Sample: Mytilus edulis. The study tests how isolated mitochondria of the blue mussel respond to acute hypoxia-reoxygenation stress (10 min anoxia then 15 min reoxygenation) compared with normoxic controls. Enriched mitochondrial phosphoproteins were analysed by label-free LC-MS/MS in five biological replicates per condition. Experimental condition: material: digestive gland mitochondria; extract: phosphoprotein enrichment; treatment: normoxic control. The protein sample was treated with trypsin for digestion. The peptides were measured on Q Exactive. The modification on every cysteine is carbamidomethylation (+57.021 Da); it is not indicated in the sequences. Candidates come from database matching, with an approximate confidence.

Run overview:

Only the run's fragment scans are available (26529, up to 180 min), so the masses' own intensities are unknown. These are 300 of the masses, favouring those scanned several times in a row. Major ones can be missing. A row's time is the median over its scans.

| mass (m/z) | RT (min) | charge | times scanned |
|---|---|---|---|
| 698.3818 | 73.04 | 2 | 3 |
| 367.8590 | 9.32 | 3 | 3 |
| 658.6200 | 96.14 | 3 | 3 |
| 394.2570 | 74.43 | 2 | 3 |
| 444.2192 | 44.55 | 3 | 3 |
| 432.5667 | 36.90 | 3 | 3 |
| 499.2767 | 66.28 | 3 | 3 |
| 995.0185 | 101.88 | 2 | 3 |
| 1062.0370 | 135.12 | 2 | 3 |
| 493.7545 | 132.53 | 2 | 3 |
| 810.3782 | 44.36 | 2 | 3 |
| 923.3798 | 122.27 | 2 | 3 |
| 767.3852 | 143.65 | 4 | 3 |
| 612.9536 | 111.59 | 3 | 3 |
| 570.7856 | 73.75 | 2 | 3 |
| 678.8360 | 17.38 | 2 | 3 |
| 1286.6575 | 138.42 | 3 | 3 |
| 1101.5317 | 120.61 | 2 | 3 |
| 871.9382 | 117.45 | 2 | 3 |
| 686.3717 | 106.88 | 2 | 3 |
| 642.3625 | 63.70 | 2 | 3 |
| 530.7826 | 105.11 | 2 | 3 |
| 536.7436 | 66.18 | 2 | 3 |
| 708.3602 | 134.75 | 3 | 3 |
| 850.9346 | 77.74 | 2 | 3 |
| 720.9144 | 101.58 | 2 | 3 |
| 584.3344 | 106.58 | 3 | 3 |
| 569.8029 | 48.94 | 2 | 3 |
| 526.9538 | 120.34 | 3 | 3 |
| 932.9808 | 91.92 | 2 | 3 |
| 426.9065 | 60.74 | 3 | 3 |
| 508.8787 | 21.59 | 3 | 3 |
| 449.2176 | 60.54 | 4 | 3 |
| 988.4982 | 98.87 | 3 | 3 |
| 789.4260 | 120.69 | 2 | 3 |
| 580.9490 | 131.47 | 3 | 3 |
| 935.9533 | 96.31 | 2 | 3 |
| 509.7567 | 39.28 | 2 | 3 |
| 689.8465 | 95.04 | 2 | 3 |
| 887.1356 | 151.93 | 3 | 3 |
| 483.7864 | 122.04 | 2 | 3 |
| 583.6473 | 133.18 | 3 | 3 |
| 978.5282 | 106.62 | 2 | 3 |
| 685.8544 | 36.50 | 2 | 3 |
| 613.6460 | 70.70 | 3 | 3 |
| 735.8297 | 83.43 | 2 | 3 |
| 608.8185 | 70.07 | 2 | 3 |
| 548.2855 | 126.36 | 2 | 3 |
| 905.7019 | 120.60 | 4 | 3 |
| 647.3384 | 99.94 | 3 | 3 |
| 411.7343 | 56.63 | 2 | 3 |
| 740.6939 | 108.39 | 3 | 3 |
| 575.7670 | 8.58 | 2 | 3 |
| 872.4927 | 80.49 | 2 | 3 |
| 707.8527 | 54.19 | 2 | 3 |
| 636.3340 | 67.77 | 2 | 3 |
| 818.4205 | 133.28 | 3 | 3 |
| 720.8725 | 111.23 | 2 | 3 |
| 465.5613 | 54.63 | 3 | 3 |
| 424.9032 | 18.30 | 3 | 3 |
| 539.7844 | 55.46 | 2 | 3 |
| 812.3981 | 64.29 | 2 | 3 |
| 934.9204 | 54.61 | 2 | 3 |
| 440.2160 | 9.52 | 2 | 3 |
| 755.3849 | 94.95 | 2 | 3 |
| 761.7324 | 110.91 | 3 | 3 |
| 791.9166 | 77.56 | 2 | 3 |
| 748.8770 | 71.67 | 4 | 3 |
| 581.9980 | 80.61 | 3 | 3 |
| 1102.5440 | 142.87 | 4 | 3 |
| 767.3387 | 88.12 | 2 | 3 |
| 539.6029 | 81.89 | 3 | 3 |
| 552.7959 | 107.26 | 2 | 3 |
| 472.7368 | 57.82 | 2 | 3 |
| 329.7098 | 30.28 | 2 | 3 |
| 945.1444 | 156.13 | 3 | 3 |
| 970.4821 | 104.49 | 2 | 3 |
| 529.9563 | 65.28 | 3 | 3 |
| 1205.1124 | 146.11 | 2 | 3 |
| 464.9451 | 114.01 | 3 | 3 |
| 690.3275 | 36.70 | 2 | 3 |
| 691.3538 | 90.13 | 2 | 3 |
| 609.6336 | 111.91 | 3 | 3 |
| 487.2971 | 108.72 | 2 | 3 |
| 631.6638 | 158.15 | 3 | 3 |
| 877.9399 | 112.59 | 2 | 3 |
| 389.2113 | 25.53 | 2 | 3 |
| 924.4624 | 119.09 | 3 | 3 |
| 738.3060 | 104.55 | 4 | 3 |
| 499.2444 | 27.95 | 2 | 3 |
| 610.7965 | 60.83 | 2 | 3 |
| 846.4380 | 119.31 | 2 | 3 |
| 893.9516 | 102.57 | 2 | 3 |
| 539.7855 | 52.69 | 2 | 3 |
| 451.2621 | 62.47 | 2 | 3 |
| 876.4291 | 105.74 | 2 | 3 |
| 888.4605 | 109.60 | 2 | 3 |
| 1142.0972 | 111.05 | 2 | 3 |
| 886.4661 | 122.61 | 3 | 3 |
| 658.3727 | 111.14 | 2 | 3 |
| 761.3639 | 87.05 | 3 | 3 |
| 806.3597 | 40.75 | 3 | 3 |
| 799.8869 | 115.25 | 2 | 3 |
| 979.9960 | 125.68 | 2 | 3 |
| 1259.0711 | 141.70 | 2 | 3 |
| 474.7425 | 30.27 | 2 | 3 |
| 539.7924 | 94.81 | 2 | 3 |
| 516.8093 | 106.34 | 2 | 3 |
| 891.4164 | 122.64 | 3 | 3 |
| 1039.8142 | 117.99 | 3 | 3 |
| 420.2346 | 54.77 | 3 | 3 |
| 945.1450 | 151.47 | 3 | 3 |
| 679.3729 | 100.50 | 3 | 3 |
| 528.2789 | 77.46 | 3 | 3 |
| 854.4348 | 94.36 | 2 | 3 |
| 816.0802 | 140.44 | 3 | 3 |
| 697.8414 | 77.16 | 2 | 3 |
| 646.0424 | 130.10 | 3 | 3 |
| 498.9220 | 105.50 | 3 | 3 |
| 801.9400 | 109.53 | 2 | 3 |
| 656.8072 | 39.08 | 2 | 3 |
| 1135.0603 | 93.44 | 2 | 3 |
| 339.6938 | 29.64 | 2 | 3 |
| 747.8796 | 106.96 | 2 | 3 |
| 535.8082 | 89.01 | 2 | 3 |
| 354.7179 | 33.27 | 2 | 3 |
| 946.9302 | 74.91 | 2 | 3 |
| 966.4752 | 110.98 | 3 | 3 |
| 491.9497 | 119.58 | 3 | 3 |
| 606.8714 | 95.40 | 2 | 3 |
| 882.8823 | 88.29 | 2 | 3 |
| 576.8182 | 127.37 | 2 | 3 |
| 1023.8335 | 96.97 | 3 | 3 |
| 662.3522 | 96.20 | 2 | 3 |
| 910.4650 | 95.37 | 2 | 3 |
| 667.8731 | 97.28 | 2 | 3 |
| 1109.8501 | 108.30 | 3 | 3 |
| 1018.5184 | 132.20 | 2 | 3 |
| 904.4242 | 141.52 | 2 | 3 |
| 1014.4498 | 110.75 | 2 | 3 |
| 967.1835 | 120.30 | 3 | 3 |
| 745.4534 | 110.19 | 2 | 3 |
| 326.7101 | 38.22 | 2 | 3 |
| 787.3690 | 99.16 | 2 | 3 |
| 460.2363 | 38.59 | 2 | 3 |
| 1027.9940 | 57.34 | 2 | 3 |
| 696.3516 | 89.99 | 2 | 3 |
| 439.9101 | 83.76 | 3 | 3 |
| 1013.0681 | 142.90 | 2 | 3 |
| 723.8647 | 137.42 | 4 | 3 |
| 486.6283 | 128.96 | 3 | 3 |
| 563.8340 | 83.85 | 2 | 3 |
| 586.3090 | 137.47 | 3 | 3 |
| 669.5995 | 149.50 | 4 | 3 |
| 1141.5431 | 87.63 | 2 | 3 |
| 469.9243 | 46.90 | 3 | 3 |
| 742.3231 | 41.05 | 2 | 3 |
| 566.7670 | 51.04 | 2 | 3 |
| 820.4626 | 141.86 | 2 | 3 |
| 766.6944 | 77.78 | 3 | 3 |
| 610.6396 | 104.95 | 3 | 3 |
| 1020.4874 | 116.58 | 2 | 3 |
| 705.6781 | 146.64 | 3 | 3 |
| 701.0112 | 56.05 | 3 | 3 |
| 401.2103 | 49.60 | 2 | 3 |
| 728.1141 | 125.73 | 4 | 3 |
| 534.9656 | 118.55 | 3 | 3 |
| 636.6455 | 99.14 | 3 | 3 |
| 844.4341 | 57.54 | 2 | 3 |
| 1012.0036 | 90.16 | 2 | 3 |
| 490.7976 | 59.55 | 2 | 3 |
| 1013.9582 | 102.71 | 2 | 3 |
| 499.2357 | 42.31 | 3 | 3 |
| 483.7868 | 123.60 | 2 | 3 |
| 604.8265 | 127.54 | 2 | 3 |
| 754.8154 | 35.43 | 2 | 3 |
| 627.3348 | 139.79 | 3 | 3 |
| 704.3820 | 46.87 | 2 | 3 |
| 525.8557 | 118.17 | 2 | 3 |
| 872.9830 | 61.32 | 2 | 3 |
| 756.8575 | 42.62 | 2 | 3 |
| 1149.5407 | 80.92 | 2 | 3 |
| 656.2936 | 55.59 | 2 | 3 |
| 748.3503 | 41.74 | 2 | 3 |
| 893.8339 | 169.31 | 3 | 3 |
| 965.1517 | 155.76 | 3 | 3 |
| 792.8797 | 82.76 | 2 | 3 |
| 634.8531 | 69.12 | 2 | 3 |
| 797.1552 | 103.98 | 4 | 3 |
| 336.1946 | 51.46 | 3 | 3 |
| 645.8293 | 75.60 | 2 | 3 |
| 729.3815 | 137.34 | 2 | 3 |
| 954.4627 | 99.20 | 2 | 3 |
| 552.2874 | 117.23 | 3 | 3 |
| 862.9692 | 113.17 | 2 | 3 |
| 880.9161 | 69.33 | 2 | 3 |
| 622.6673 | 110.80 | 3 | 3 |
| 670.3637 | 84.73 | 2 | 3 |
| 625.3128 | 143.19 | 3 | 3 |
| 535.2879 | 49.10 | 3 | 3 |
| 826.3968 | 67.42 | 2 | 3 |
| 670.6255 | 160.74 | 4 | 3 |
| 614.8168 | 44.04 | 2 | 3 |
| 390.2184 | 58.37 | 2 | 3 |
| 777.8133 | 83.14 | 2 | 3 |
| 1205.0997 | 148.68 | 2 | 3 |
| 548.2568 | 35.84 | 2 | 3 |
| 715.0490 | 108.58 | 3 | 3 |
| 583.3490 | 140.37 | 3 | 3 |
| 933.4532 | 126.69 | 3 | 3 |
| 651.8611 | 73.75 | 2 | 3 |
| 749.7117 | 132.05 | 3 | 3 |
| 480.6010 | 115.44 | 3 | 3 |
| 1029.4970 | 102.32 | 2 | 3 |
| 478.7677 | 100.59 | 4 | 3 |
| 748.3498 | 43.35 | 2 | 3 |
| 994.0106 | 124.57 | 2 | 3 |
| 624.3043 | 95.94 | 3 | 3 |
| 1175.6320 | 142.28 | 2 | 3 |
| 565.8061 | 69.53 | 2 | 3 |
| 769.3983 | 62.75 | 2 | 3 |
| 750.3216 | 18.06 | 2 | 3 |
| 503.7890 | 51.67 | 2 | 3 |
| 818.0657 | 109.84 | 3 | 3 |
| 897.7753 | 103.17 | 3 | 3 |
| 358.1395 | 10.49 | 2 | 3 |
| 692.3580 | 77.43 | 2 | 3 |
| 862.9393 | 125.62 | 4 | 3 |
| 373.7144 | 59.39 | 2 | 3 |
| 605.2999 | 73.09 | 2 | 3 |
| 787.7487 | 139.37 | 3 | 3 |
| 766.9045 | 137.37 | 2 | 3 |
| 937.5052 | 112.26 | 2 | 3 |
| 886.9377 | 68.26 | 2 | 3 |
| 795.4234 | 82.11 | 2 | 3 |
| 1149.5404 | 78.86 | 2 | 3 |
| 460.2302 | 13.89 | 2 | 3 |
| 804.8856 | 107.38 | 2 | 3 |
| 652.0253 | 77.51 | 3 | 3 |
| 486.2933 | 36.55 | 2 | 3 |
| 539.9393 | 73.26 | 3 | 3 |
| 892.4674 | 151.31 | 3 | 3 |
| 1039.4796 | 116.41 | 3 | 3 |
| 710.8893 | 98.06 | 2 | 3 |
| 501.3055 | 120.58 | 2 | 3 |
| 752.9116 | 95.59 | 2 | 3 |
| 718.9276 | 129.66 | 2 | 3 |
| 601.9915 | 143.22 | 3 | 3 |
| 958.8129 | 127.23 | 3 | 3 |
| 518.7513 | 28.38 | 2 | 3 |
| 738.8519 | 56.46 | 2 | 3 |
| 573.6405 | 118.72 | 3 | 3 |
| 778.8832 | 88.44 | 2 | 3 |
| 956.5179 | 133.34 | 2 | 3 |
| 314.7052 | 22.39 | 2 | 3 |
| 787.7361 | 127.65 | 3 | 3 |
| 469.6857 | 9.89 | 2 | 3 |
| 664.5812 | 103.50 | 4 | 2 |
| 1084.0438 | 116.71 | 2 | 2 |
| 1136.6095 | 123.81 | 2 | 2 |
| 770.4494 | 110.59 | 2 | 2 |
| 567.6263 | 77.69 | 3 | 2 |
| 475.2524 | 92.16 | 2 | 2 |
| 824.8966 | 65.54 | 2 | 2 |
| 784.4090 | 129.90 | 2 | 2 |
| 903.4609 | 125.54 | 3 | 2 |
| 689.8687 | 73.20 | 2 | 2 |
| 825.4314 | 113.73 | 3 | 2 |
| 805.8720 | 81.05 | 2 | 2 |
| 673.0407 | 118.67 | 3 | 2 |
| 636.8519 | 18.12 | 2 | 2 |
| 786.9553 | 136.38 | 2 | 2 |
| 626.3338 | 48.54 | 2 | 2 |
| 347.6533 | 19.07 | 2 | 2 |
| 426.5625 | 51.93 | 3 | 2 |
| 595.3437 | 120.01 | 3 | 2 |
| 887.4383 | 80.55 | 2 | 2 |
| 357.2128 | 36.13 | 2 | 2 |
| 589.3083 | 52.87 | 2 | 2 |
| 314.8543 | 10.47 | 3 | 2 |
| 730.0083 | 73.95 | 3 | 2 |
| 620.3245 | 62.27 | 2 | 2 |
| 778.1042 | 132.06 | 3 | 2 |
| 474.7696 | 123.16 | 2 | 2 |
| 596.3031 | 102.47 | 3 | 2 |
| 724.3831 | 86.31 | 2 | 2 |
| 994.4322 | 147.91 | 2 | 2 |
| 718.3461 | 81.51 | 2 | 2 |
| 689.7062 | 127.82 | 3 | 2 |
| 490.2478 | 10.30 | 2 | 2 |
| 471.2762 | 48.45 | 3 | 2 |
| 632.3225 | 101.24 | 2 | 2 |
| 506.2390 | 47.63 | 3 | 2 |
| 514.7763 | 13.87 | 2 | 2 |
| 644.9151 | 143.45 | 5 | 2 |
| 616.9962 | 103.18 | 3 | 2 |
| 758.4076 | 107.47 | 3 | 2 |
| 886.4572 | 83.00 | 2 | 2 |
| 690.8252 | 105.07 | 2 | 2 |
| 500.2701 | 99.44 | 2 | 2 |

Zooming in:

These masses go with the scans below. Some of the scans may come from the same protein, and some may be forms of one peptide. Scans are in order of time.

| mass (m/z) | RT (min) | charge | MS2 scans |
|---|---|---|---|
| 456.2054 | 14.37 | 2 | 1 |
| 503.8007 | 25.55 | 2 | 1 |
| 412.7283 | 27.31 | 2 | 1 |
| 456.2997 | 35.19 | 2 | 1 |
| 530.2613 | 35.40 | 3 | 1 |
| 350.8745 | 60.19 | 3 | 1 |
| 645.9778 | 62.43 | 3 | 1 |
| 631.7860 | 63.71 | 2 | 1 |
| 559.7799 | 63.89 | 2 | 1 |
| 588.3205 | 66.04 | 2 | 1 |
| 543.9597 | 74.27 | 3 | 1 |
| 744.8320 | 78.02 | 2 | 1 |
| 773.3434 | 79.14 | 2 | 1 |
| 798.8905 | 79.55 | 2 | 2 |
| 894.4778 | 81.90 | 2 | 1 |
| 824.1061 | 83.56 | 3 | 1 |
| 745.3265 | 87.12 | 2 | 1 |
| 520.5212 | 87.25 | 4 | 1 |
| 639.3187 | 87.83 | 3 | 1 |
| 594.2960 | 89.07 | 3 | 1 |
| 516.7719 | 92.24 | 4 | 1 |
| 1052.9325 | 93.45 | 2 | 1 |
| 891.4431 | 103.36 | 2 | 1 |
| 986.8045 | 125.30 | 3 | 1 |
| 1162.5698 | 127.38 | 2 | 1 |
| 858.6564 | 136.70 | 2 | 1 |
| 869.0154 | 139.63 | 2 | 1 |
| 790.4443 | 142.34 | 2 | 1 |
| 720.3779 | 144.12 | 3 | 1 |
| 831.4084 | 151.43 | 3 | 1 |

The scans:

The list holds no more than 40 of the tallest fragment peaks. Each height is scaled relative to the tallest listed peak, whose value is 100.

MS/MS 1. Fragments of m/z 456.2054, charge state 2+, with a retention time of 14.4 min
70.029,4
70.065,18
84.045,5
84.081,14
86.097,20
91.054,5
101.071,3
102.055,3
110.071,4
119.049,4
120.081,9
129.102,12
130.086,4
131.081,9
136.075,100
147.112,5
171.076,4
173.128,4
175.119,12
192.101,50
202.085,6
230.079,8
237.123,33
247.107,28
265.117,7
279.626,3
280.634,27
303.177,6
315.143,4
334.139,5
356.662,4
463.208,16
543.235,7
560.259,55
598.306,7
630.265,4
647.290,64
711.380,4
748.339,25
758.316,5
Top candidate: YTSPCQR
Assignment confidence: 99%
Source protein: Protein kinase domain-containing protein (MEDL_5292, A0A8S3Q028)
Annotation: [(70.07, "P immonium"), (84.05, "Q-NH3 immonium"), (101.07, "Q immonium"), (136.08, "Y immonium"), (175.12, "y1"), (237.12, "a2"), (247.11, "b2-H2O"), (265.12, "b2"), (280.63, "y4^2+"), (303.18, "y2"), (315.14, "y5-H2O^2+"), (334.14, "b3-H2O"), (463.21, "y3"), (543.24, "y4-NH3"), (560.26, "y4"), (630.27, "y5-NH3"), (647.29, "y5"), (748.34, "y6")]

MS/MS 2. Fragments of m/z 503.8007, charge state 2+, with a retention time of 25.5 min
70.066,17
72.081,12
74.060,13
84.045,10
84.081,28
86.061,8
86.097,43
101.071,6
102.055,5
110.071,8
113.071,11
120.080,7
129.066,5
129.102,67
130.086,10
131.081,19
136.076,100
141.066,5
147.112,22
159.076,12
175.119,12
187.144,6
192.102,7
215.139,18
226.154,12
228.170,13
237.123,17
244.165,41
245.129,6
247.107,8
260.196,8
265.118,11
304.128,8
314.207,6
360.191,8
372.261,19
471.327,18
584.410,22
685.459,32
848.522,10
Top candidate: GTYTLVKPK
Assignment confidence: 99%
Source protein: Protein kinase domain-containing protein (MEDL_5292, A0A8S3Q028)
Annotation: [(70.07, "P immonium"), (72.08, "V immonium"), (74.06, "T immonium"), (84.08, "K-NH3 immonium"), (86.10, "L/I immonium"), (129.10, "y1-H2O"), (130.09, "y1-NH3"), (131.08, "a2"), (136.08, "Y immonium"), (141.07, "b2-H2O"), (147.11, "y1"), (159.08, "b2"), (187.14, "int TL-CO"), (215.14, "int TL"), (226.15, "y2-H2O"), (228.17, "int VK"), (237.12, "int TY-CO"), (244.17, "y2"), (247.11, "int TY-H2O"), (265.12, "int TY"), (304.13, "b3-H2O"), (314.21, "int TLV"), (372.26, "y3"), (471.33, "y4"), (584.41, "y5"), (685.46, "y6"), (848.52, "y7")]

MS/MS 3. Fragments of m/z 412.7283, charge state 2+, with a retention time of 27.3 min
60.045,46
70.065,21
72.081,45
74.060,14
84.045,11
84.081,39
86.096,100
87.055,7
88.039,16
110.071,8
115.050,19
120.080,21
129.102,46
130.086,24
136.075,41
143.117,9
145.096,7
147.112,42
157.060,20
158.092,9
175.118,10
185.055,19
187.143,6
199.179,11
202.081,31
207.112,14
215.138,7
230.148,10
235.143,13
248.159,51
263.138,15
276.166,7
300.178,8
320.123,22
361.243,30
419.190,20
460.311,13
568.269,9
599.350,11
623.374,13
Top candidate: SNYVITK
Assignment confidence: 99%
Source protein: E1.1.1.30 (MEDL_68686, A0A8S3VPX5)
Annotation: [(60.05, "a1"), (72.08, "V immonium"), (74.06, "T immonium"), (84.08, "K-NH3 immonium"), (86.10, "L/I immonium"), (87.06, "N immonium"), (129.10, "y1-H2O"), (130.09, "y1-NH3"), (136.08, "Y immonium"), (147.11, "y1"), (185.06, "b2-NH3"), (187.14, "int IT-CO"), (202.08, "b2"), (215.14, "int IT"), (230.15, "y2-H2O"), (235.14, "int YV-CO"), (248.16, "y2"), (263.14, "int YV"), (361.24, "y3"), (460.31, "y4"), (623.37, "y5")]

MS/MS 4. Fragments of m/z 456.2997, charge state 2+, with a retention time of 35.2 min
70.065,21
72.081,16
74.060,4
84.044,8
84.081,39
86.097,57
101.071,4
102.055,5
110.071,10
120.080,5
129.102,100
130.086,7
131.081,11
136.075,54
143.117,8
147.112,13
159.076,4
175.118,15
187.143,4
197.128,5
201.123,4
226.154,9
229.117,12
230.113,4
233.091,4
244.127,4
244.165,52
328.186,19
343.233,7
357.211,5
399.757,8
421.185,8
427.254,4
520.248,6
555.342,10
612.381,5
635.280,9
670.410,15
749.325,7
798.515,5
Top candidate: IKDLVVPK
Assignment confidence: 50%
Other possibilities: LKDLVVPK, 50%
Mass alone cannot separate the I and L versions.
Source protein: Lon protease homolog, mitochondrial (MEDL_3219, A0A8S3PXH2)
Annotation (best match): [(70.07, "P immonium"), (72.08, "V immonium"), (84.08, "K-NH3 immonium"), (86.10, "L/I immonium"), (129.10, "y1-H2O"), (130.09, "y1-NH3"), (147.11, "y1"), (226.15, "y2-H2O"), (244.17, "y2"), (328.19, "int DLV"), (343.23, "y3"), (357.21, "b3"), (399.76, "y7^2+"), (427.25, "int DLVV"), (670.41, "y6"), (798.52, "y7")]

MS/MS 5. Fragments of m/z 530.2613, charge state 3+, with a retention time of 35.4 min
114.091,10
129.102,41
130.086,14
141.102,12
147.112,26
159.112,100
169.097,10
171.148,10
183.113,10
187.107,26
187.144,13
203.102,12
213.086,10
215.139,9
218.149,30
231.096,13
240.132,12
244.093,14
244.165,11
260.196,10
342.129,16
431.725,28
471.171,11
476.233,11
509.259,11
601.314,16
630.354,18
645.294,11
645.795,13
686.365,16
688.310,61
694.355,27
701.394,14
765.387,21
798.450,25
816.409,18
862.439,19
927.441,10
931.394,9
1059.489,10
Top candidate: SVLTEDQKPDEEAK
Assignment confidence: 99%
Source protein: Lon protease homolog, mitochondrial (MEDL_3219, A0A8S3PXH2)
Annotation: [(129.10, "y1-H2O"), (130.09, "y1-NH3"), (147.11, "y1"), (159.11, "a2"), (169.10, "b2-H2O"), (187.11, "b2"), (187.14, "int LT-CO"), (203.10, "int TE-CO"), (213.09, "int PD"), (215.14, "int LT"), (218.15, "y2"), (231.10, "int TE"), (244.09, "int DQ"), (342.13, "int PDE"), (471.17, "int PDEE"), (476.23, "y4"), (645.29, "y11^2+"), (645.80, "y11^2+ M+1"), (688.31, "y6"), (816.41, "y7"), (927.44, "y8-NH3"), (1059.49, "y9")]

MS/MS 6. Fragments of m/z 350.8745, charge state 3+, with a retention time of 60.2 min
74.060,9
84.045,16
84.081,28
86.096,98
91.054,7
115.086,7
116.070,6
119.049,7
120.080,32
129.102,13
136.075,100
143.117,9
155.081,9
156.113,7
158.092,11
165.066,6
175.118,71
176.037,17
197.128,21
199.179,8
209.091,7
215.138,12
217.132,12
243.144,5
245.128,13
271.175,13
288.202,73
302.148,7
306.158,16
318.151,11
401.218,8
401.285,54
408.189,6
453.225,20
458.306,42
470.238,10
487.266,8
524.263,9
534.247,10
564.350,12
Top candidate: NKPFYLLR
Assignment confidence: 99%
Source protein: Protein kinase domain-containing protein (MEDL_5292, A0A8S3Q028)
Annotation: [(84.08, "K-NH3 immonium"), (86.10, "L/I immonium"), (120.08, "F immonium"), (136.08, "Y immonium"), (158.09, "y1-NH3"), (175.12, "y1"), (217.13, "int PF-CO"), (243.14, "b2"), (245.13, "int PF"), (271.18, "y2-NH3"), (288.20, "y2"), (401.29, "y3"), (408.19, "int PFY"), (470.24, "b4-NH3"), (487.27, "b4"), (564.35, "y4")]

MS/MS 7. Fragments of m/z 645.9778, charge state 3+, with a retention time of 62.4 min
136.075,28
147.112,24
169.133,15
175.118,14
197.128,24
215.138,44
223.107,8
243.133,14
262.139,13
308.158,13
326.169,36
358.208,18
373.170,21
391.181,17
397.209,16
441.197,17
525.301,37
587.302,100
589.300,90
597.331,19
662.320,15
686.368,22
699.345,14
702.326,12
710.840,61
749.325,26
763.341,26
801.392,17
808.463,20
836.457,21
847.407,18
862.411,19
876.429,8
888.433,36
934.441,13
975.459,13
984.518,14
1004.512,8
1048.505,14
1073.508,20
Top candidate: LKDTCMIGQSDVPVEDK at M+1
Assignment confidence: 90%
Source protein: 1-phosphatidylinositol 4,5-bisphosphate phosphodiesterase (MEDL_34141, A0A8S3SHQ6)
Annotation: [(147.11, "y1"), (262.14, "y2"), (308.16, "int PVE-H2O"), (326.17, "int PVE"), (373.17, "y3-H2O"), (391.18, "y3"), (441.20, "int PVED"), (587.30, "y5"), (686.37, "y6"), (749.33, "b6"), (801.39, "y7"), (862.41, "b7"), (888.43, "y8"), (1073.51, "y10")]

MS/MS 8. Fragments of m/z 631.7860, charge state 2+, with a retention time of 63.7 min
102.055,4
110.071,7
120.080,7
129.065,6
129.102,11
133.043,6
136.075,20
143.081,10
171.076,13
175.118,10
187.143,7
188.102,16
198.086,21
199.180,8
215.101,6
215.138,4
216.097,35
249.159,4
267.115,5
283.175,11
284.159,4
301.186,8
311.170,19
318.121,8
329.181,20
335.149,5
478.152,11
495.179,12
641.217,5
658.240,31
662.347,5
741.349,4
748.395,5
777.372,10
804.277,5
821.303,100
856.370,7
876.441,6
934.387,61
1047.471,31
Top candidate: NTLIYYCCR
Assignment confidence: 98%
Source protein: Protein kinase domain-containing protein (MEDL_5292, A0A8S3Q028)
Annotation: [(133.04, "C(cam) immonium"), (136.08, "Y immonium"), (175.12, "y1"), (187.14, "int TL-CO"), (188.10, "a2"), (198.09, "b2-H2O"), (215.14, "int TL"), (216.10, "b2"), (301.19, "a3"), (311.17, "b3-H2O"), (318.12, "y2-NH3"), (329.18, "b3"), (335.15, "y2"), (478.15, "y3-NH3"), (495.18, "y3"), (641.22, "y4-NH3"), (658.24, "y4"), (804.28, "y5-NH3"), (821.30, "y5"), (934.39, "y6"), (1047.47, "y7")]

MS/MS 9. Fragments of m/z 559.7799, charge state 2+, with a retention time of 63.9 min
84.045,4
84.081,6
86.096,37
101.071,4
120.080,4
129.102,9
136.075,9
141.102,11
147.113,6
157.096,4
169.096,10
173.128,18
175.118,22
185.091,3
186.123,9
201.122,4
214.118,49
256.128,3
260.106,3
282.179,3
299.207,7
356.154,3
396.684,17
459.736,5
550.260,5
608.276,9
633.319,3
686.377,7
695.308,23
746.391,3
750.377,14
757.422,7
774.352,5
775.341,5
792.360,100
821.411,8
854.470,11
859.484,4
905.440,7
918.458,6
Top candidate: GGVLPSGNFDR
Assignment confidence: 90%
Source protein: Protein kinase domain-containing protein (MEDL_5292, A0A8S3Q028)
Annotation: [(86.10, "L/I immonium"), (120.08, "F immonium"), (129.10, "int GV-CO"), (157.10, "int GV"), (175.12, "y1"), (185.09, "int PS"), (186.12, "a3"), (214.12, "b3"), (356.15, "int PSGN"), (396.68, "y7^2+"), (608.28, "y5"), (695.31, "y6"), (774.35, "y7-H2O"), (775.34, "y7-NH3"), (792.36, "y7"), (905.44, "y8")]

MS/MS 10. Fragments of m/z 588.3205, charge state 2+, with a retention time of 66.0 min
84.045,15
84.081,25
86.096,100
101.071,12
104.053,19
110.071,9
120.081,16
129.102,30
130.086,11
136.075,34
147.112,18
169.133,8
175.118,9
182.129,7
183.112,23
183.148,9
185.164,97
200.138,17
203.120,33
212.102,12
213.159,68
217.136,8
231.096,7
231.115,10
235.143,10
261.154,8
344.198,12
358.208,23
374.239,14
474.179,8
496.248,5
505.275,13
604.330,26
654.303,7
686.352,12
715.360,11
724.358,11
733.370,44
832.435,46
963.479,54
Top candidate: VLMVETENIK
Assignment confidence: 99%
Source protein: Lon protease homolog, mitochondrial (MEDL_3219, A0A8S3PXH2)
Annotation: [(84.05, "E-H2O immonium"), (84.08, "K-NH3 immonium"), (86.10, "L/I immonium"), (104.05, "M immonium"), (129.10, "y1-H2O"), (130.09, "y1-NH3"), (147.11, "y1"), (185.16, "a2"), (203.12, "int MV-CO"), (213.16, "b2"), (231.10, "int ET"), (231.12, "int MV"), (344.20, "b3"), (374.24, "y3"), (474.18, "int ETEN"), (604.33, "y5"), (715.36, "y6-H2O"), (733.37, "y6"), (832.44, "y7"), (963.48, "y8")]

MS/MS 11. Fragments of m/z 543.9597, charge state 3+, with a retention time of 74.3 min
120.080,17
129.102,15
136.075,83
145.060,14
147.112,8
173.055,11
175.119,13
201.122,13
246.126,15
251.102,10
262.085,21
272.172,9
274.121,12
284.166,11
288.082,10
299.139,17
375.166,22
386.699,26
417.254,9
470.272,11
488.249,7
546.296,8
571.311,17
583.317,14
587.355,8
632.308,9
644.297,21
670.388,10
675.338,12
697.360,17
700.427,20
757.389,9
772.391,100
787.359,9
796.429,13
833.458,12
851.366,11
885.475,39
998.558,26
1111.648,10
Top candidate: SGITCIILPEENRK
Assignment confidence: 99%
Source protein: Lon protease homolog, mitochondrial (MEDL_3219, A0A8S3PXH2)
Annotation: [(129.10, "y1-H2O"), (145.06, "b2"), (147.11, "y1"), (375.17, "int ITC"), (386.70, "y6^2+"), (417.25, "y3"), (488.25, "int ITCI"), (546.30, "y4"), (632.31, "b6"), (675.34, "y5"), (772.39, "y6"), (885.48, "y7"), (998.56, "y8"), (1111.65, "y9")]

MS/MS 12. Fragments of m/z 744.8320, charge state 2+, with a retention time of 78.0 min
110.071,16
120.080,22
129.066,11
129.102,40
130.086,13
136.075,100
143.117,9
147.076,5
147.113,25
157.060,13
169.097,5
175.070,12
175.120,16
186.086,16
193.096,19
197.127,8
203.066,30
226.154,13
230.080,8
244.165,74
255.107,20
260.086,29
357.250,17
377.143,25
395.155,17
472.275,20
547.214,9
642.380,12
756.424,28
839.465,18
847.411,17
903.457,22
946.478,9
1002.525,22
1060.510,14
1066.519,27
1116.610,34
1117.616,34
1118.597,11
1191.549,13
Top candidate: SDGYYM[+15.9949]NGIDLPK
Assignment confidence: 90%
Source protein: Protein kinase domain-containing protein (MEDL_5292, A0A8S3Q028)
Annotation: [(129.10, "y1-H2O"), (130.09, "y1-NH3"), (136.08, "Y immonium"), (147.11, "y1"), (175.07, "a2"), (203.07, "b2"), (226.15, "y2-H2O"), (244.17, "y2"), (260.09, "b3"), (357.25, "y3"), (472.28, "y4"), (642.38, "y6"), (756.42, "y7"), (839.47, "y8-CH4SO"), (903.46, "y8"), (1002.53, "y9-CH4SO"), (1066.52, "y9")]

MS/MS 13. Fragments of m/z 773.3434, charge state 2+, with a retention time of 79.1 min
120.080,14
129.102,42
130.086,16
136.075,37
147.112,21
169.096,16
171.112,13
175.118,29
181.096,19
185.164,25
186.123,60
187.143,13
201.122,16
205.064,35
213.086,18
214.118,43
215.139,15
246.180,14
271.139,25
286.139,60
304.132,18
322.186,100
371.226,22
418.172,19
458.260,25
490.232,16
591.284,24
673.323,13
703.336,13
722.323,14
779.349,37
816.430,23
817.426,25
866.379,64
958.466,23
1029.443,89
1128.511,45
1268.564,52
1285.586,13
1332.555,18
Top candidate: NVGM[+15.9949]VYSGMGPDFR
Assignment confidence: 99%
Source protein: Proteasome subunit alpha type (MEDL_62465, A0A8S3UYV2)
Annotation: [(120.08, "F immonium"), (136.08, "Y immonium"), (175.12, "y1"), (186.12, "a2"), (205.06, "int GM[+15.9949]"), (213.09, "int PD"), (214.12, "b2"), (271.14, "b3"), (304.13, "int VGM[+15.9949]"), (322.19, "y2"), (418.17, "b4"), (591.28, "y5"), (703.34, "b7-CH4SO"), (722.32, "y6"), (779.35, "y7"), (866.38, "y8"), (1029.44, "y9"), (1128.51, "y10"), (1268.56, "y12-CH4SO"), (1332.56, "y12")]

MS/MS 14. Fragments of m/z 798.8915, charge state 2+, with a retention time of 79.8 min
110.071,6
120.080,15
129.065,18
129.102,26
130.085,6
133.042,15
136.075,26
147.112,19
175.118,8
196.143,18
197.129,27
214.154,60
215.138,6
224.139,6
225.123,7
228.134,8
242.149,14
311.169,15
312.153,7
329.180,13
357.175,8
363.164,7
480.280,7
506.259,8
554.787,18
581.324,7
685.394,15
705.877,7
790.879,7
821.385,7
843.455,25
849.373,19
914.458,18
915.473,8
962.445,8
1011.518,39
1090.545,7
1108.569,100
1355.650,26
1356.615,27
Top candidate: QISCPPGFETGYIK
Assignment confidence: 99%
Source protein: Protein kinase domain-containing protein (MEDL_5292, A0A8S3Q028)
Annotation: [(120.08, "F immonium"), (129.10, "y1-H2O"), (130.09, "y1-NH3"), (133.04, "C(cam) immonium"), (136.08, "Y immonium"), (147.11, "y1"), (214.15, "a2"), (224.14, "b2-H2O"), (225.12, "b2-NH3"), (242.15, "b2"), (311.17, "b3-H2O"), (312.15, "b3-NH3"), (329.18, "b3"), (480.28, "y4"), (506.26, "y9^2+"), (554.79, "y10^2+"), (581.32, "y5"), (914.46, "y8"), (1011.52, "y9"), (1090.55, "y10-H2O"), (1108.57, "y10")]

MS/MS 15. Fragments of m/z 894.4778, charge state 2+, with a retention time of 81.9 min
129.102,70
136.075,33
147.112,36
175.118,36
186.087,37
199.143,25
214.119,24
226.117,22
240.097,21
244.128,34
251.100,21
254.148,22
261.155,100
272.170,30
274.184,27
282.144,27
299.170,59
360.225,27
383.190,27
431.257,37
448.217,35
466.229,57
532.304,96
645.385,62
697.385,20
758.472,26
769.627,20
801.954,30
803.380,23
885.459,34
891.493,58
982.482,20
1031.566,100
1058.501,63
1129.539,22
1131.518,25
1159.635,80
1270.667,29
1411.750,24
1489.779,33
Top candidate: QGLTTQQSDALLTAVNK
Assignment confidence: 99%
Source protein: UBR4 (MEDL_22817, A0A8S3RQ56)
Annotation: [(129.10, "y1-H2O"), (147.11, "y1"), (186.09, "b2"), (214.12, "int VN"), (244.13, "y2-NH3"), (261.16, "y2"), (282.14, "b3-NH3"), (299.17, "b3"), (360.23, "y3"), (383.19, "b4-NH3"), (431.26, "y4"), (532.30, "y5"), (645.39, "y6"), (758.47, "y7"), (801.95, "y15^2+"), (885.46, "precursor-H2O^2+"), (1031.57, "y10"), (1159.64, "y11"), (1270.67, "y12-NH3"), (1489.78, "y14")]

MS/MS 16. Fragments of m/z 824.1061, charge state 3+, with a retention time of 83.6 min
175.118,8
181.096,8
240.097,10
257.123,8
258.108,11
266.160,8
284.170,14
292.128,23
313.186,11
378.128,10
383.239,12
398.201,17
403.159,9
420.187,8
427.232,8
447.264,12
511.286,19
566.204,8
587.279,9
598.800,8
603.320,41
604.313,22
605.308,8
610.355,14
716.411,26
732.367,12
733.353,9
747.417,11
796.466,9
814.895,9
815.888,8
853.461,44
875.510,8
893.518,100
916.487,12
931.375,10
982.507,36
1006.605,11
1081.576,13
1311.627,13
Top candidate: LAQQYQLAYQEQIPTAQIVHK
Assignment confidence: 90%
Source protein: Proteasome subunit alpha type (MEDL_62465, A0A8S3UYV2)
Annotation: [(266.16, "y2-H2O"), (284.17, "y2"), (313.19, "b3"), (383.24, "y3"), (398.20, "int PTAQ"), (420.19, "int QQY"), (447.26, "y8^2+"), (511.29, "int PTAQI"), (587.28, "b5-NH3"), (604.31, "b5"), (610.36, "int PTAQIV"), (732.37, "b6"), (796.47, "y7"), (875.51, "y8-H2O"), (893.52, "y8"), (916.49, "b8"), (1006.61, "y9")]

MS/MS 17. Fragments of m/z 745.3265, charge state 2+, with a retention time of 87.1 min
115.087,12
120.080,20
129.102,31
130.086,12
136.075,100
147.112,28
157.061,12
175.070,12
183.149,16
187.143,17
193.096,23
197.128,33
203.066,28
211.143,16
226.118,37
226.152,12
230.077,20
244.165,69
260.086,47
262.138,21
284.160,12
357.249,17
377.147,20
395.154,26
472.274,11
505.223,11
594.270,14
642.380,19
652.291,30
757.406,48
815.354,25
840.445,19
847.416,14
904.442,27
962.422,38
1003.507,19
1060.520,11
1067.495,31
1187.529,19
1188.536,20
Compared with scan 12, this peptide measures about 0.99 Da heavier. The peaks in common include that scan's b2, b3, y1, y2, y3, y4 and y6. Moved by the same mass: that scan's y7 to 757.41, y8 to 904.44, y9 to 1067.50.
Top candidate: SDGYYM[+15.9949]N[+0.9840]GIDLPK
Assignment confidence: 99%
Source protein: Protein kinase domain-containing protein (MEDL_5292, A0A8S3Q028)
Annotation: [(129.10, "y1-H2O"), (130.09, "y1-NH3"), (136.08, "Y immonium"), (147.11, "y1"), (175.07, "a2"), (183.15, "int LP-CO"), (203.07, "b2"), (211.14, "int LP"), (226.15, "y2-H2O"), (244.17, "y2"), (260.09, "b3"), (357.25, "y3"), (472.27, "y4"), (642.38, "y6"), (757.41, "y7"), (840.45, "y8-CH4SO"), (904.44, "y8"), (1003.51, "y9-CH4SO"), (1067.50, "y9")]

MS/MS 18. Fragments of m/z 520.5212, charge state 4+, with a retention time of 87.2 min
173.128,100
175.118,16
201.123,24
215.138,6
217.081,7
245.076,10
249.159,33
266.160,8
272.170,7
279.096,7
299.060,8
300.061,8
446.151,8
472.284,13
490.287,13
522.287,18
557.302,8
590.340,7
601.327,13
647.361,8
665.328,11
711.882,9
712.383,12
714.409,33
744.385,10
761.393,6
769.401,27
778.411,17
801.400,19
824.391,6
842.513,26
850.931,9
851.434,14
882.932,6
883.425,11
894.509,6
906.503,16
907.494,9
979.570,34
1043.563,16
Top candidate: SILYDENSIHKIEM[+15.9949]ITR at M+1
Assignment confidence: 99%
Source protein: Proteasome subunit alpha type (MEDL_62465, A0A8S3UYV2)
Annotation: [(173.13, "a2"), (175.12, "y1"), (201.12, "b2"), (215.14, "int IT"), (217.08, "int DE-CO"), (245.08, "int DE"), (266.16, "int HK"), (279.10, "int YD"), (446.15, "int DENS"), (472.28, "y4-CH4SO"), (490.29, "y8-CH4SO^2+"), (522.29, "y8^2+"), (601.33, "y5-CH4SO"), (665.33, "y5"), (714.41, "y6-CH4SO"), (761.39, "y6-NH3"), (769.40, "y13-CH4SO^2+"), (778.41, "y6"), (801.40, "y13^2+"), (842.51, "y7-CH4SO"), (850.93, "y14-CH4SO^2+"), (851.43, "y14-CH4SO^2+ M+1"), (882.93, "y14^2+"), (906.50, "y7"), (979.57, "y8-CH4SO"), (1043.56, "y8")]

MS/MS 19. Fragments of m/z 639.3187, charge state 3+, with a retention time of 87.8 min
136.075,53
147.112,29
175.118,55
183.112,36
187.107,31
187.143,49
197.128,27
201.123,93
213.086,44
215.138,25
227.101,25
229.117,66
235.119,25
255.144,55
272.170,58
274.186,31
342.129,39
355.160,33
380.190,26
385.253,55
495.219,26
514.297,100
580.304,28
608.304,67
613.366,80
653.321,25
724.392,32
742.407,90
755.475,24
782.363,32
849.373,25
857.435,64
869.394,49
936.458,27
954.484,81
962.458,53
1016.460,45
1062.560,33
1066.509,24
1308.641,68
Top candidate: LDLEHPEQPDEVEIPR
Assignment confidence: 99%
Source protein: Vacuolar protein sorting-associated protein 18 homolog (MEDL_5339, A0A8S3Q210)
Annotation: [(175.12, "y1"), (201.12, "a2"), (213.09, "int PD"), (227.10, "int PE"), (229.12, "b2"), (235.12, "int HP"), (255.14, "y2-NH3"), (272.17, "y2"), (342.13, "int PDE"), (355.16, "int PEQ"), (380.19, "int LEH"), (385.25, "y3"), (495.22, "int DLEH"), (514.30, "y4"), (580.30, "a5"), (608.30, "b5"), (613.37, "y5"), (724.39, "y6-H2O"), (742.41, "y6"), (857.44, "y7"), (954.48, "y8"), (962.46, "b8"), (1308.64, "y11")]

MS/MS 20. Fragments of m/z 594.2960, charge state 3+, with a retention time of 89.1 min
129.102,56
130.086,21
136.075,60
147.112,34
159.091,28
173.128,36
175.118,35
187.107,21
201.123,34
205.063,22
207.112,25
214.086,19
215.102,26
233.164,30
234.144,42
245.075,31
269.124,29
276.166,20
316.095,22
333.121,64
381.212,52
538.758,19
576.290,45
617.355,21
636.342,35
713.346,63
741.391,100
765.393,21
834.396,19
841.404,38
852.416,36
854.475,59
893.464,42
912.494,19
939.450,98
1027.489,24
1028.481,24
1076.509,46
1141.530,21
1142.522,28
Top candidate: LSFLDQHSSEFNVTR at M+1
Assignment confidence: 99%
Source protein: Lon protease homolog, mitochondrial (MEDL_3219, A0A8S3PXH2)
Annotation: [(173.13, "a2"), (175.12, "y1"), (201.12, "b2"), (276.17, "y2"), (538.76, "y9^2+"), (636.34, "y5"), (765.39, "y6"), (852.42, "y7"), (939.45, "y8"), (1076.51, "y9")]

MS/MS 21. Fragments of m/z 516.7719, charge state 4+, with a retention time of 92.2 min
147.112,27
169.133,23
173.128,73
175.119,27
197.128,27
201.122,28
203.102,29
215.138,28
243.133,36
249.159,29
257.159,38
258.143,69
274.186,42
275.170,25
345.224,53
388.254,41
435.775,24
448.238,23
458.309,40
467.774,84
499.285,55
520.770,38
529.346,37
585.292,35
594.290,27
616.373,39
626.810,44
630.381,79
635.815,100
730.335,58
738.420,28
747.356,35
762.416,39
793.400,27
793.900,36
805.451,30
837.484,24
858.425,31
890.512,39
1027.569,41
Top candidate: SILYDENSIHKIEMITR at M+2
Assignment confidence: 90%
Source protein: Proteasome subunit alpha type (MEDL_62465, A0A8S3UYV2)
Annotation: [(173.13, "a2"), (175.12, "y1"), (201.12, "b2"), (762.42, "y6"), (793.40, "y13^2+"), (793.90, "y13^2+ M+1"), (890.51, "y7"), (1027.57, "y8")]
Probably mixed in: TEDRLDKIESM[+15.9949]VIELQK (4+), giving y1 147.11, y2 275.17, y3 388.25, y5 630.38, b6 730.34, b7 858.43

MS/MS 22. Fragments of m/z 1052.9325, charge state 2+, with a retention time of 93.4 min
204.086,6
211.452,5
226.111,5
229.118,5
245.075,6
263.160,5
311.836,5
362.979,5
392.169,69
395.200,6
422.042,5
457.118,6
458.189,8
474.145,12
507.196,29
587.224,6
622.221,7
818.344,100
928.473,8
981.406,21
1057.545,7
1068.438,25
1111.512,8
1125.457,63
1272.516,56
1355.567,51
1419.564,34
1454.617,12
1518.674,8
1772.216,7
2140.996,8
Top candidate: IDNDEVM[+15.9949]FGSYPVDDGCR
Assignment confidence: 99%
Source protein: TBCB (MEDL_68727, A0A8S3VQ39)
Annotation: [(229.12, "b2"), (245.08, "int DE"), (392.17, "y3"), (458.19, "b4"), (474.15, "int DNDE"), (507.20, "y4"), (587.22, "b5"), (622.22, "y5"), (818.34, "y7"), (981.41, "y8"), (1068.44, "y9"), (1125.46, "y10"), (1272.52, "y11"), (1355.57, "y12-CH4SO"), (1419.56, "y12")]

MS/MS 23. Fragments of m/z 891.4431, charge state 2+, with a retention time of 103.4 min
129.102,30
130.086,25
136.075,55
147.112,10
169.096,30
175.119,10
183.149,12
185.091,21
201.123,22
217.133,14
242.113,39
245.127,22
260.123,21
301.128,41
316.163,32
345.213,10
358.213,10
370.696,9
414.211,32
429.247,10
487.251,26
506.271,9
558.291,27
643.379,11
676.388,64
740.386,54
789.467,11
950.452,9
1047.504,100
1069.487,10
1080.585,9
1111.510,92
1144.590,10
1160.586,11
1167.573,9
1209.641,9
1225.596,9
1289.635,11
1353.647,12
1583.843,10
Top candidate: APFLELPGNM[+15.9949]GYSELK
Assignment confidence: 90%
Source protein: Vacuolar protein sorting-associated protein 18 homolog (MEDL_5339, A0A8S3Q210)
Annotation: [(129.10, "y1-H2O"), (130.09, "y1-NH3"), (136.08, "Y immonium"), (147.11, "y1"), (169.10, "b2"), (316.16, "b3"), (358.21, "int PFL"), (429.25, "b4"), (487.25, "int PFLE"), (558.29, "b5"), (950.45, "y9-CH4SO"), (1047.50, "y10-CH4SO"), (1069.49, "b10-NH3"), (1111.51, "y10"), (1160.59, "y11-CH4SO"), (1289.64, "y12-CH4SO"), (1353.65, "y12")]

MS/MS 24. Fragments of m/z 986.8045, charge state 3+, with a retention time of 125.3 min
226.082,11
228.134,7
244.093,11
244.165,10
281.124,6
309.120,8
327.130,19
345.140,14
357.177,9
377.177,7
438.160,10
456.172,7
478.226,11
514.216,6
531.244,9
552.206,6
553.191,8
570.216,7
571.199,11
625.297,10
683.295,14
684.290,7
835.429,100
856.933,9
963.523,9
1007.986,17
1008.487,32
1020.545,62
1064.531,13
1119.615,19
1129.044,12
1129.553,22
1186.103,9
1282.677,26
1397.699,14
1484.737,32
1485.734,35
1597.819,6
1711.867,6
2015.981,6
Top candidate: ENTENIEISTDNLSDYVGKPLFTSDR at M+1
Assignment confidence: 90%
Source protein: Lon protease homolog, mitochondrial (MEDL_3219, A0A8S3PXH2)
Annotation: [(226.08, "b2-H2O"), (228.13, "int NI"), (244.09, "b2"), (327.13, "b3-H2O"), (345.14, "b3"), (357.18, "int ENI"), (377.18, "y3"), (456.17, "b4-H2O"), (478.23, "y4"), (570.22, "b5-H2O"), (571.20, "b5-NH3"), (625.30, "y5"), (683.30, "b6-H2O"), (684.29, "b6-NH3"), (835.43, "y7"), (963.52, "y8"), (1007.99, "y18^2+"), (1008.49, "y18^2+ M+1"), (1020.55, "y9"), (1064.53, "y19^2+"), (1119.62, "y10"), (1129.04, "y20^2+"), (1129.55, "y20^2+ M+1"), (1282.68, "y11"), (1397.70, "y12"), (1484.74, "y13"), (1485.73, "y13 M+1"), (1597.82, "y14"), (1711.87, "y15")]

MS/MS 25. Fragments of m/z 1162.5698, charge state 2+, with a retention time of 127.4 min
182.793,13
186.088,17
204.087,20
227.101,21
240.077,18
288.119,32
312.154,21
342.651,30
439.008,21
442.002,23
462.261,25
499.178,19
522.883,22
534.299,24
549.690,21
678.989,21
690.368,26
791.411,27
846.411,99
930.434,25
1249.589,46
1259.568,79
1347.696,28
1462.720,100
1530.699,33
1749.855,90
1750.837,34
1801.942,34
Top candidate: TDATSVSSLDTVENLTDIDSIK
Assignment confidence: 90%
Source protein: Conserved oligomeric Golgi complex subunit 4 (MEDL_29724, A0A8S3S600)
Annotation: [(288.12, "b3"), (462.26, "y4"), (690.37, "y6"), (791.41, "y7"), (1347.70, "y12"), (1462.72, "y13"), (1749.86, "y16")]

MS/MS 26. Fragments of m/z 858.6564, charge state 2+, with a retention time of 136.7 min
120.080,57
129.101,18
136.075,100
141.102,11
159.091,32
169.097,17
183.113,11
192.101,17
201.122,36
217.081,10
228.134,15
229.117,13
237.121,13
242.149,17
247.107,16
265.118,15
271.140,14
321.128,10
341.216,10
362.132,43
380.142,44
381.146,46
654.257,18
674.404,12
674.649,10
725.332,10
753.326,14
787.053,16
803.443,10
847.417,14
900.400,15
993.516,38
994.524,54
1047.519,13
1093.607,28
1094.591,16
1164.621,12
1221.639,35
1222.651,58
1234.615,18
Top candidate: unidentified

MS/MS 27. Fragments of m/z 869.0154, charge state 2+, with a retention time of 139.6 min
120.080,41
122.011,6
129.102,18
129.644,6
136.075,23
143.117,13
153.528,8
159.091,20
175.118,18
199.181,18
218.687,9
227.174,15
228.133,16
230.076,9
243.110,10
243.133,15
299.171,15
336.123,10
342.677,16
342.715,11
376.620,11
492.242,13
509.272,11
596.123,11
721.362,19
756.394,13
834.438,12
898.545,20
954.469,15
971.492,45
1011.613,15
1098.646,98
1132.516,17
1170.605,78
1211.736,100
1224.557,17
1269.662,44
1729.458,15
Top candidate: GLQNIISLTPAVILER
Assignment confidence: 90%
Source protein: UBR4 (MEDL_22817, A0A8S3RQ56)
Annotation: [(143.12, "a2"), (175.12, "y1"), (299.17, "b3"), (509.27, "b5-NH3"), (898.55, "y8"), (1011.61, "y9"), (1098.65, "y10"), (1211.74, "y11")]

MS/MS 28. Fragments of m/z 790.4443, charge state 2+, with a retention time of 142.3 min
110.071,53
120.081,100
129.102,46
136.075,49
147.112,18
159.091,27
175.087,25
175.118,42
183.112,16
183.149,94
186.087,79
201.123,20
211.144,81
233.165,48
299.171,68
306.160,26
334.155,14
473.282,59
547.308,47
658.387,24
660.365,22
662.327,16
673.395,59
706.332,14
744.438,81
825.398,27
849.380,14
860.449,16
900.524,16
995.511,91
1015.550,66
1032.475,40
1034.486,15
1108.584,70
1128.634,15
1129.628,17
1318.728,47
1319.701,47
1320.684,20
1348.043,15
Top candidate: IFPLLGLYDEGLTK at M+1
Assignment confidence: 99%
Source protein: Conserved oligomeric Golgi complex subunit 4 (MEDL_29724, A0A8S3S600)
Annotation: [(120.08, "F immonium"), (129.10, "y1-H2O"), (136.08, "Y immonium"), (147.11, "y1"), (233.17, "a2"), (547.31, "y5"), (662.33, "y6"), (825.40, "y7"), (995.51, "y9"), (1108.58, "y10"), (1318.73, "y12")]

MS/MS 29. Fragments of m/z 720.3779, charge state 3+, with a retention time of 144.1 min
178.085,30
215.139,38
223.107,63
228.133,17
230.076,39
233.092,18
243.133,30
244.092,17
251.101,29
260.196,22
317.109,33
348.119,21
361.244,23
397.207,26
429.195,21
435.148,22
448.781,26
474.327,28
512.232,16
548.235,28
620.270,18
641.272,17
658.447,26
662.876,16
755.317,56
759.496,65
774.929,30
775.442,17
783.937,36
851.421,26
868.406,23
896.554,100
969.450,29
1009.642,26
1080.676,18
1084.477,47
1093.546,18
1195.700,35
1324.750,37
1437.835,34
Top candidate: YSDNLELEDAIHTAILTLK
Assignment confidence: 99%
Source protein: Proteasome subunit alpha type (MEDL_62465, A0A8S3UYV2)
Annotation: [(215.14, "int LT"), (223.11, "a2"), (228.13, "int NL"), (230.08, "int DN"), (233.09, "b2-H2O"), (243.13, "int LE"), (251.10, "b2"), (260.20, "y2"), (317.11, "int SDN"), (348.12, "b3-H2O"), (361.24, "y3"), (429.20, "int LEDA"), (448.78, "y8^2+"), (474.33, "y4"), (658.45, "y6"), (662.88, "y12^2+"), (759.50, "y7"), (774.93, "y14-H2O^2+"), (783.94, "y14^2+"), (896.55, "y8"), (1009.64, "y9"), (1080.68, "y10"), (1195.70, "y11"), (1324.75, "y12"), (1437.84, "y13")]
Probably mixed in: SAFDQAITELDTLNEDSYK (3+), giving y3 397.21, y4 512.23, b6 620.27, y5 641.27, y6 755.32, y7 868.41, y8 969.45, y9 1084.48

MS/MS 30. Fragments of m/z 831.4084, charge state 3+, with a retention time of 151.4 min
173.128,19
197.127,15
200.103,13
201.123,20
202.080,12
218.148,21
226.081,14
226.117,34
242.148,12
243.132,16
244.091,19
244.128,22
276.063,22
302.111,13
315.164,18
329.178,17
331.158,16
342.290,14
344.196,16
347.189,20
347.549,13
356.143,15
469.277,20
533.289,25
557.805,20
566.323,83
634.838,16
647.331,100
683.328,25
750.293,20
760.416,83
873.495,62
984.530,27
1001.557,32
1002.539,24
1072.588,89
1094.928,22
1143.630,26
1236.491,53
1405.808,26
Top candidate: GSVAGDPVFMCDLAAQLLNSVEAK
Assignment confidence: 99%
Source protein: Lon protease homolog, mitochondrial (MEDL_3219, A0A8S3PXH2)
Annotation: [(197.13, "int PV"), (200.10, "int AQ"), (201.12, "y2-NH3"), (202.08, "int NS"), (218.15, "y2"), (226.12, "b3-H2O"), (242.15, "int QL"), (244.09, "int AGD"), (244.13, "b3"), (276.06, "int CD"), (315.16, "b4"), (329.18, "y3-H2O"), (344.20, "int PVF"), (347.19, "y3"), (469.28, "int QLLN"), (533.29, "y5"), (647.33, "y6"), (683.33, "b8"), (750.29, "int PVFMCD"), (760.42, "y7"), (873.50, "y8"), (984.53, "y9-NH3"), (1001.56, "y9"), (1072.59, "y10"), (1143.63, "y11"), (1236.49, "b12")]

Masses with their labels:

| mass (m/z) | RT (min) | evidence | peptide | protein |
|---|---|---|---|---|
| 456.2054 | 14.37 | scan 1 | YTSPCQR | Protein kinase domain-containing protein (A0A8S3Q028) |
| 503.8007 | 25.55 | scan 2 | GTYTLVKPK | Protein kinase domain-containing protein (A0A8S3Q028) |
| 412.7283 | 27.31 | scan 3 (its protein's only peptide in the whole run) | SNYVITK | E1.1.1.30 (A0A8S3VPX5) (rests on one peptide) |
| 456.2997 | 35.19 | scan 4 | IKDLVVPK (I or L uncertain) | Lon protease homolog, mitochondrial (A0A8S3PXH2) |
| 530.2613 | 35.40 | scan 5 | SVLTEDQKPDEEAK | Lon protease homolog, mitochondrial (A0A8S3PXH2) |
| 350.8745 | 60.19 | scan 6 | NKPFYLLR | Protein kinase domain-containing protein (A0A8S3Q028) |
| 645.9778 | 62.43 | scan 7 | LKDTCMIGQSDVPVEDK at M+1 | 1-phosphatidylinositol 4,5-bisphosphate phosphodiesterase (A0A8S3SHQ6) |
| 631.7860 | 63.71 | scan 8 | NTLIYYCCR | Protein kinase domain-containing protein (A0A8S3Q028) |
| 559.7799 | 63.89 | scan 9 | GGVLPSGNFDR | Protein kinase domain-containing protein (A0A8S3Q028) |
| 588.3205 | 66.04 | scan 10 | VLMVETENIK | Lon protease homolog, mitochondrial (A0A8S3PXH2) |
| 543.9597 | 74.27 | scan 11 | SGITCIILPEENRK | Lon protease homolog, mitochondrial (A0A8S3PXH2) |
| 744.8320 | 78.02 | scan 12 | SDGYYM[+15.9949]NGIDLPK | Protein kinase domain-containing protein (A0A8S3Q028) |
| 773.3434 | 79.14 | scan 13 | NVGM[+15.9949]VYSGMGPDFR | Proteasome subunit alpha type (A0A8S3UYV2) |
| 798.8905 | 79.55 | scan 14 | QISCPPGFETGYIK | Protein kinase domain-containing protein (A0A8S3Q028) |
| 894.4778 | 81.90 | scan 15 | QGLTTQQSDALLTAVNK | UBR4 (A0A8S3RQ56) |
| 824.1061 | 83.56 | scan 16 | LAQQYQLAYQEQIPTAQIVHK | Proteasome subunit alpha type (A0A8S3UYV2) |
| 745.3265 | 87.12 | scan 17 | SDGYYM[+15.9949]N[+0.9840]GIDLPK | Protein kinase domain-containing protein (A0A8S3Q028) |
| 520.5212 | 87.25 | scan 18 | SILYDENSIHKIEM[+15.9949]ITR at M+1 | Proteasome subunit alpha type (A0A8S3UYV2) |
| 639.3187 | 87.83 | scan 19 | LDLEHPEQPDEVEIPR | Vacuolar protein sorting-associated protein 18 homolog (A0A8S3Q210) |
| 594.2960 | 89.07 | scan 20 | LSFLDQHSSEFNVTR at M+1 | Lon protease homolog, mitochondrial (A0A8S3PXH2) |
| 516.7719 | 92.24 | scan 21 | SILYDENSIHKIEMITR at M+2 | Proteasome subunit alpha type (A0A8S3UYV2) |
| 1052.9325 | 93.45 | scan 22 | IDNDEVM[+15.9949]FGSYPVDDGCR | TBCB (A0A8S3VQ39) |
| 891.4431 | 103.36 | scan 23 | APFLELPGNM[+15.9949]GYSELK | Vacuolar protein sorting-associated protein 18 homolog (A0A8S3Q210) |
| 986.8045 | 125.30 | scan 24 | ENTENIEISTDNLSDYVGKPLFTSDR at M+1 | Lon protease homolog, mitochondrial (A0A8S3PXH2) |
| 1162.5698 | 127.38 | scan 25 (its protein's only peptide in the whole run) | TDATSVSSLDTVENLTDIDSIK | Conserved oligomeric Golgi complex subunit 4 (A0A8S3S600) (rests on one peptide) |
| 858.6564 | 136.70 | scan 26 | unlabelled | - |
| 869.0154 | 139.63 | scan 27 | GLQNIISLTPAVILER | UBR4 (A0A8S3RQ56) |
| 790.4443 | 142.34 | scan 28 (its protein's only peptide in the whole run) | IFPLLGLYDEGLTK at M+1 | Conserved oligomeric Golgi complex subunit 4 (A0A8S3S600) (rests on one peptide) |
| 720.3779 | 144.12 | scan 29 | YSDNLELEDAIHTAILTLK | Proteasome subunit alpha type (A0A8S3UYV2) |
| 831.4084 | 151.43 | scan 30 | GSVAGDPVFMCDLAAQLLNSVEAK | Lon protease homolog, mitochondrial (A0A8S3PXH2) |

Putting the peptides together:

- Scans 1, 2, 6, 8, 9, 12, 14 and 17: 7 peptides of Protein kinase domain-containing protein (MEDL_5292, A0A8S3Q028). These scans cover residues 22-30, 97-110 and 123-170 of its 938 residues.
- Scans 4, 5, 10, 11, 20, 24 and 30: 7 peptides of Lon protease homolog, mitochondrial (MEDL_3219, A0A8S3PXH2). These scans cover residues 264-277, 368-377, 419-442, 518-525, 538-552, 823-848 and 996-1009 of its 1042 residues.
- Scans 13, 16, 18, 21 and 29: 4 peptides of Proteasome subunit alpha type (MEDL_62465, A0A8S3UYV2). These scans cover residues 53-83, 92-112 and 175-193 of its 231 residues.
- Scans 15 and 27: 2 peptides of UBR4 (MEDL_22817, A0A8S3RQ56). These scans cover residues 388-403 and 1017-1033 of its 1625 residues.
- Scans 19 and 23: 2 peptides of Vacuolar protein sorting-associated protein 18 homolog (MEDL_5339, A0A8S3Q210). These scans cover residues 78-93 and 260-275 of its 1013 residues.
- Scans 25 and 28: 2 peptides of Conserved oligomeric Golgi complex subunit 4 (MEDL_29724, A0A8S3S600). These scans cover residues 6-27 and 206-219 of its 760 residues.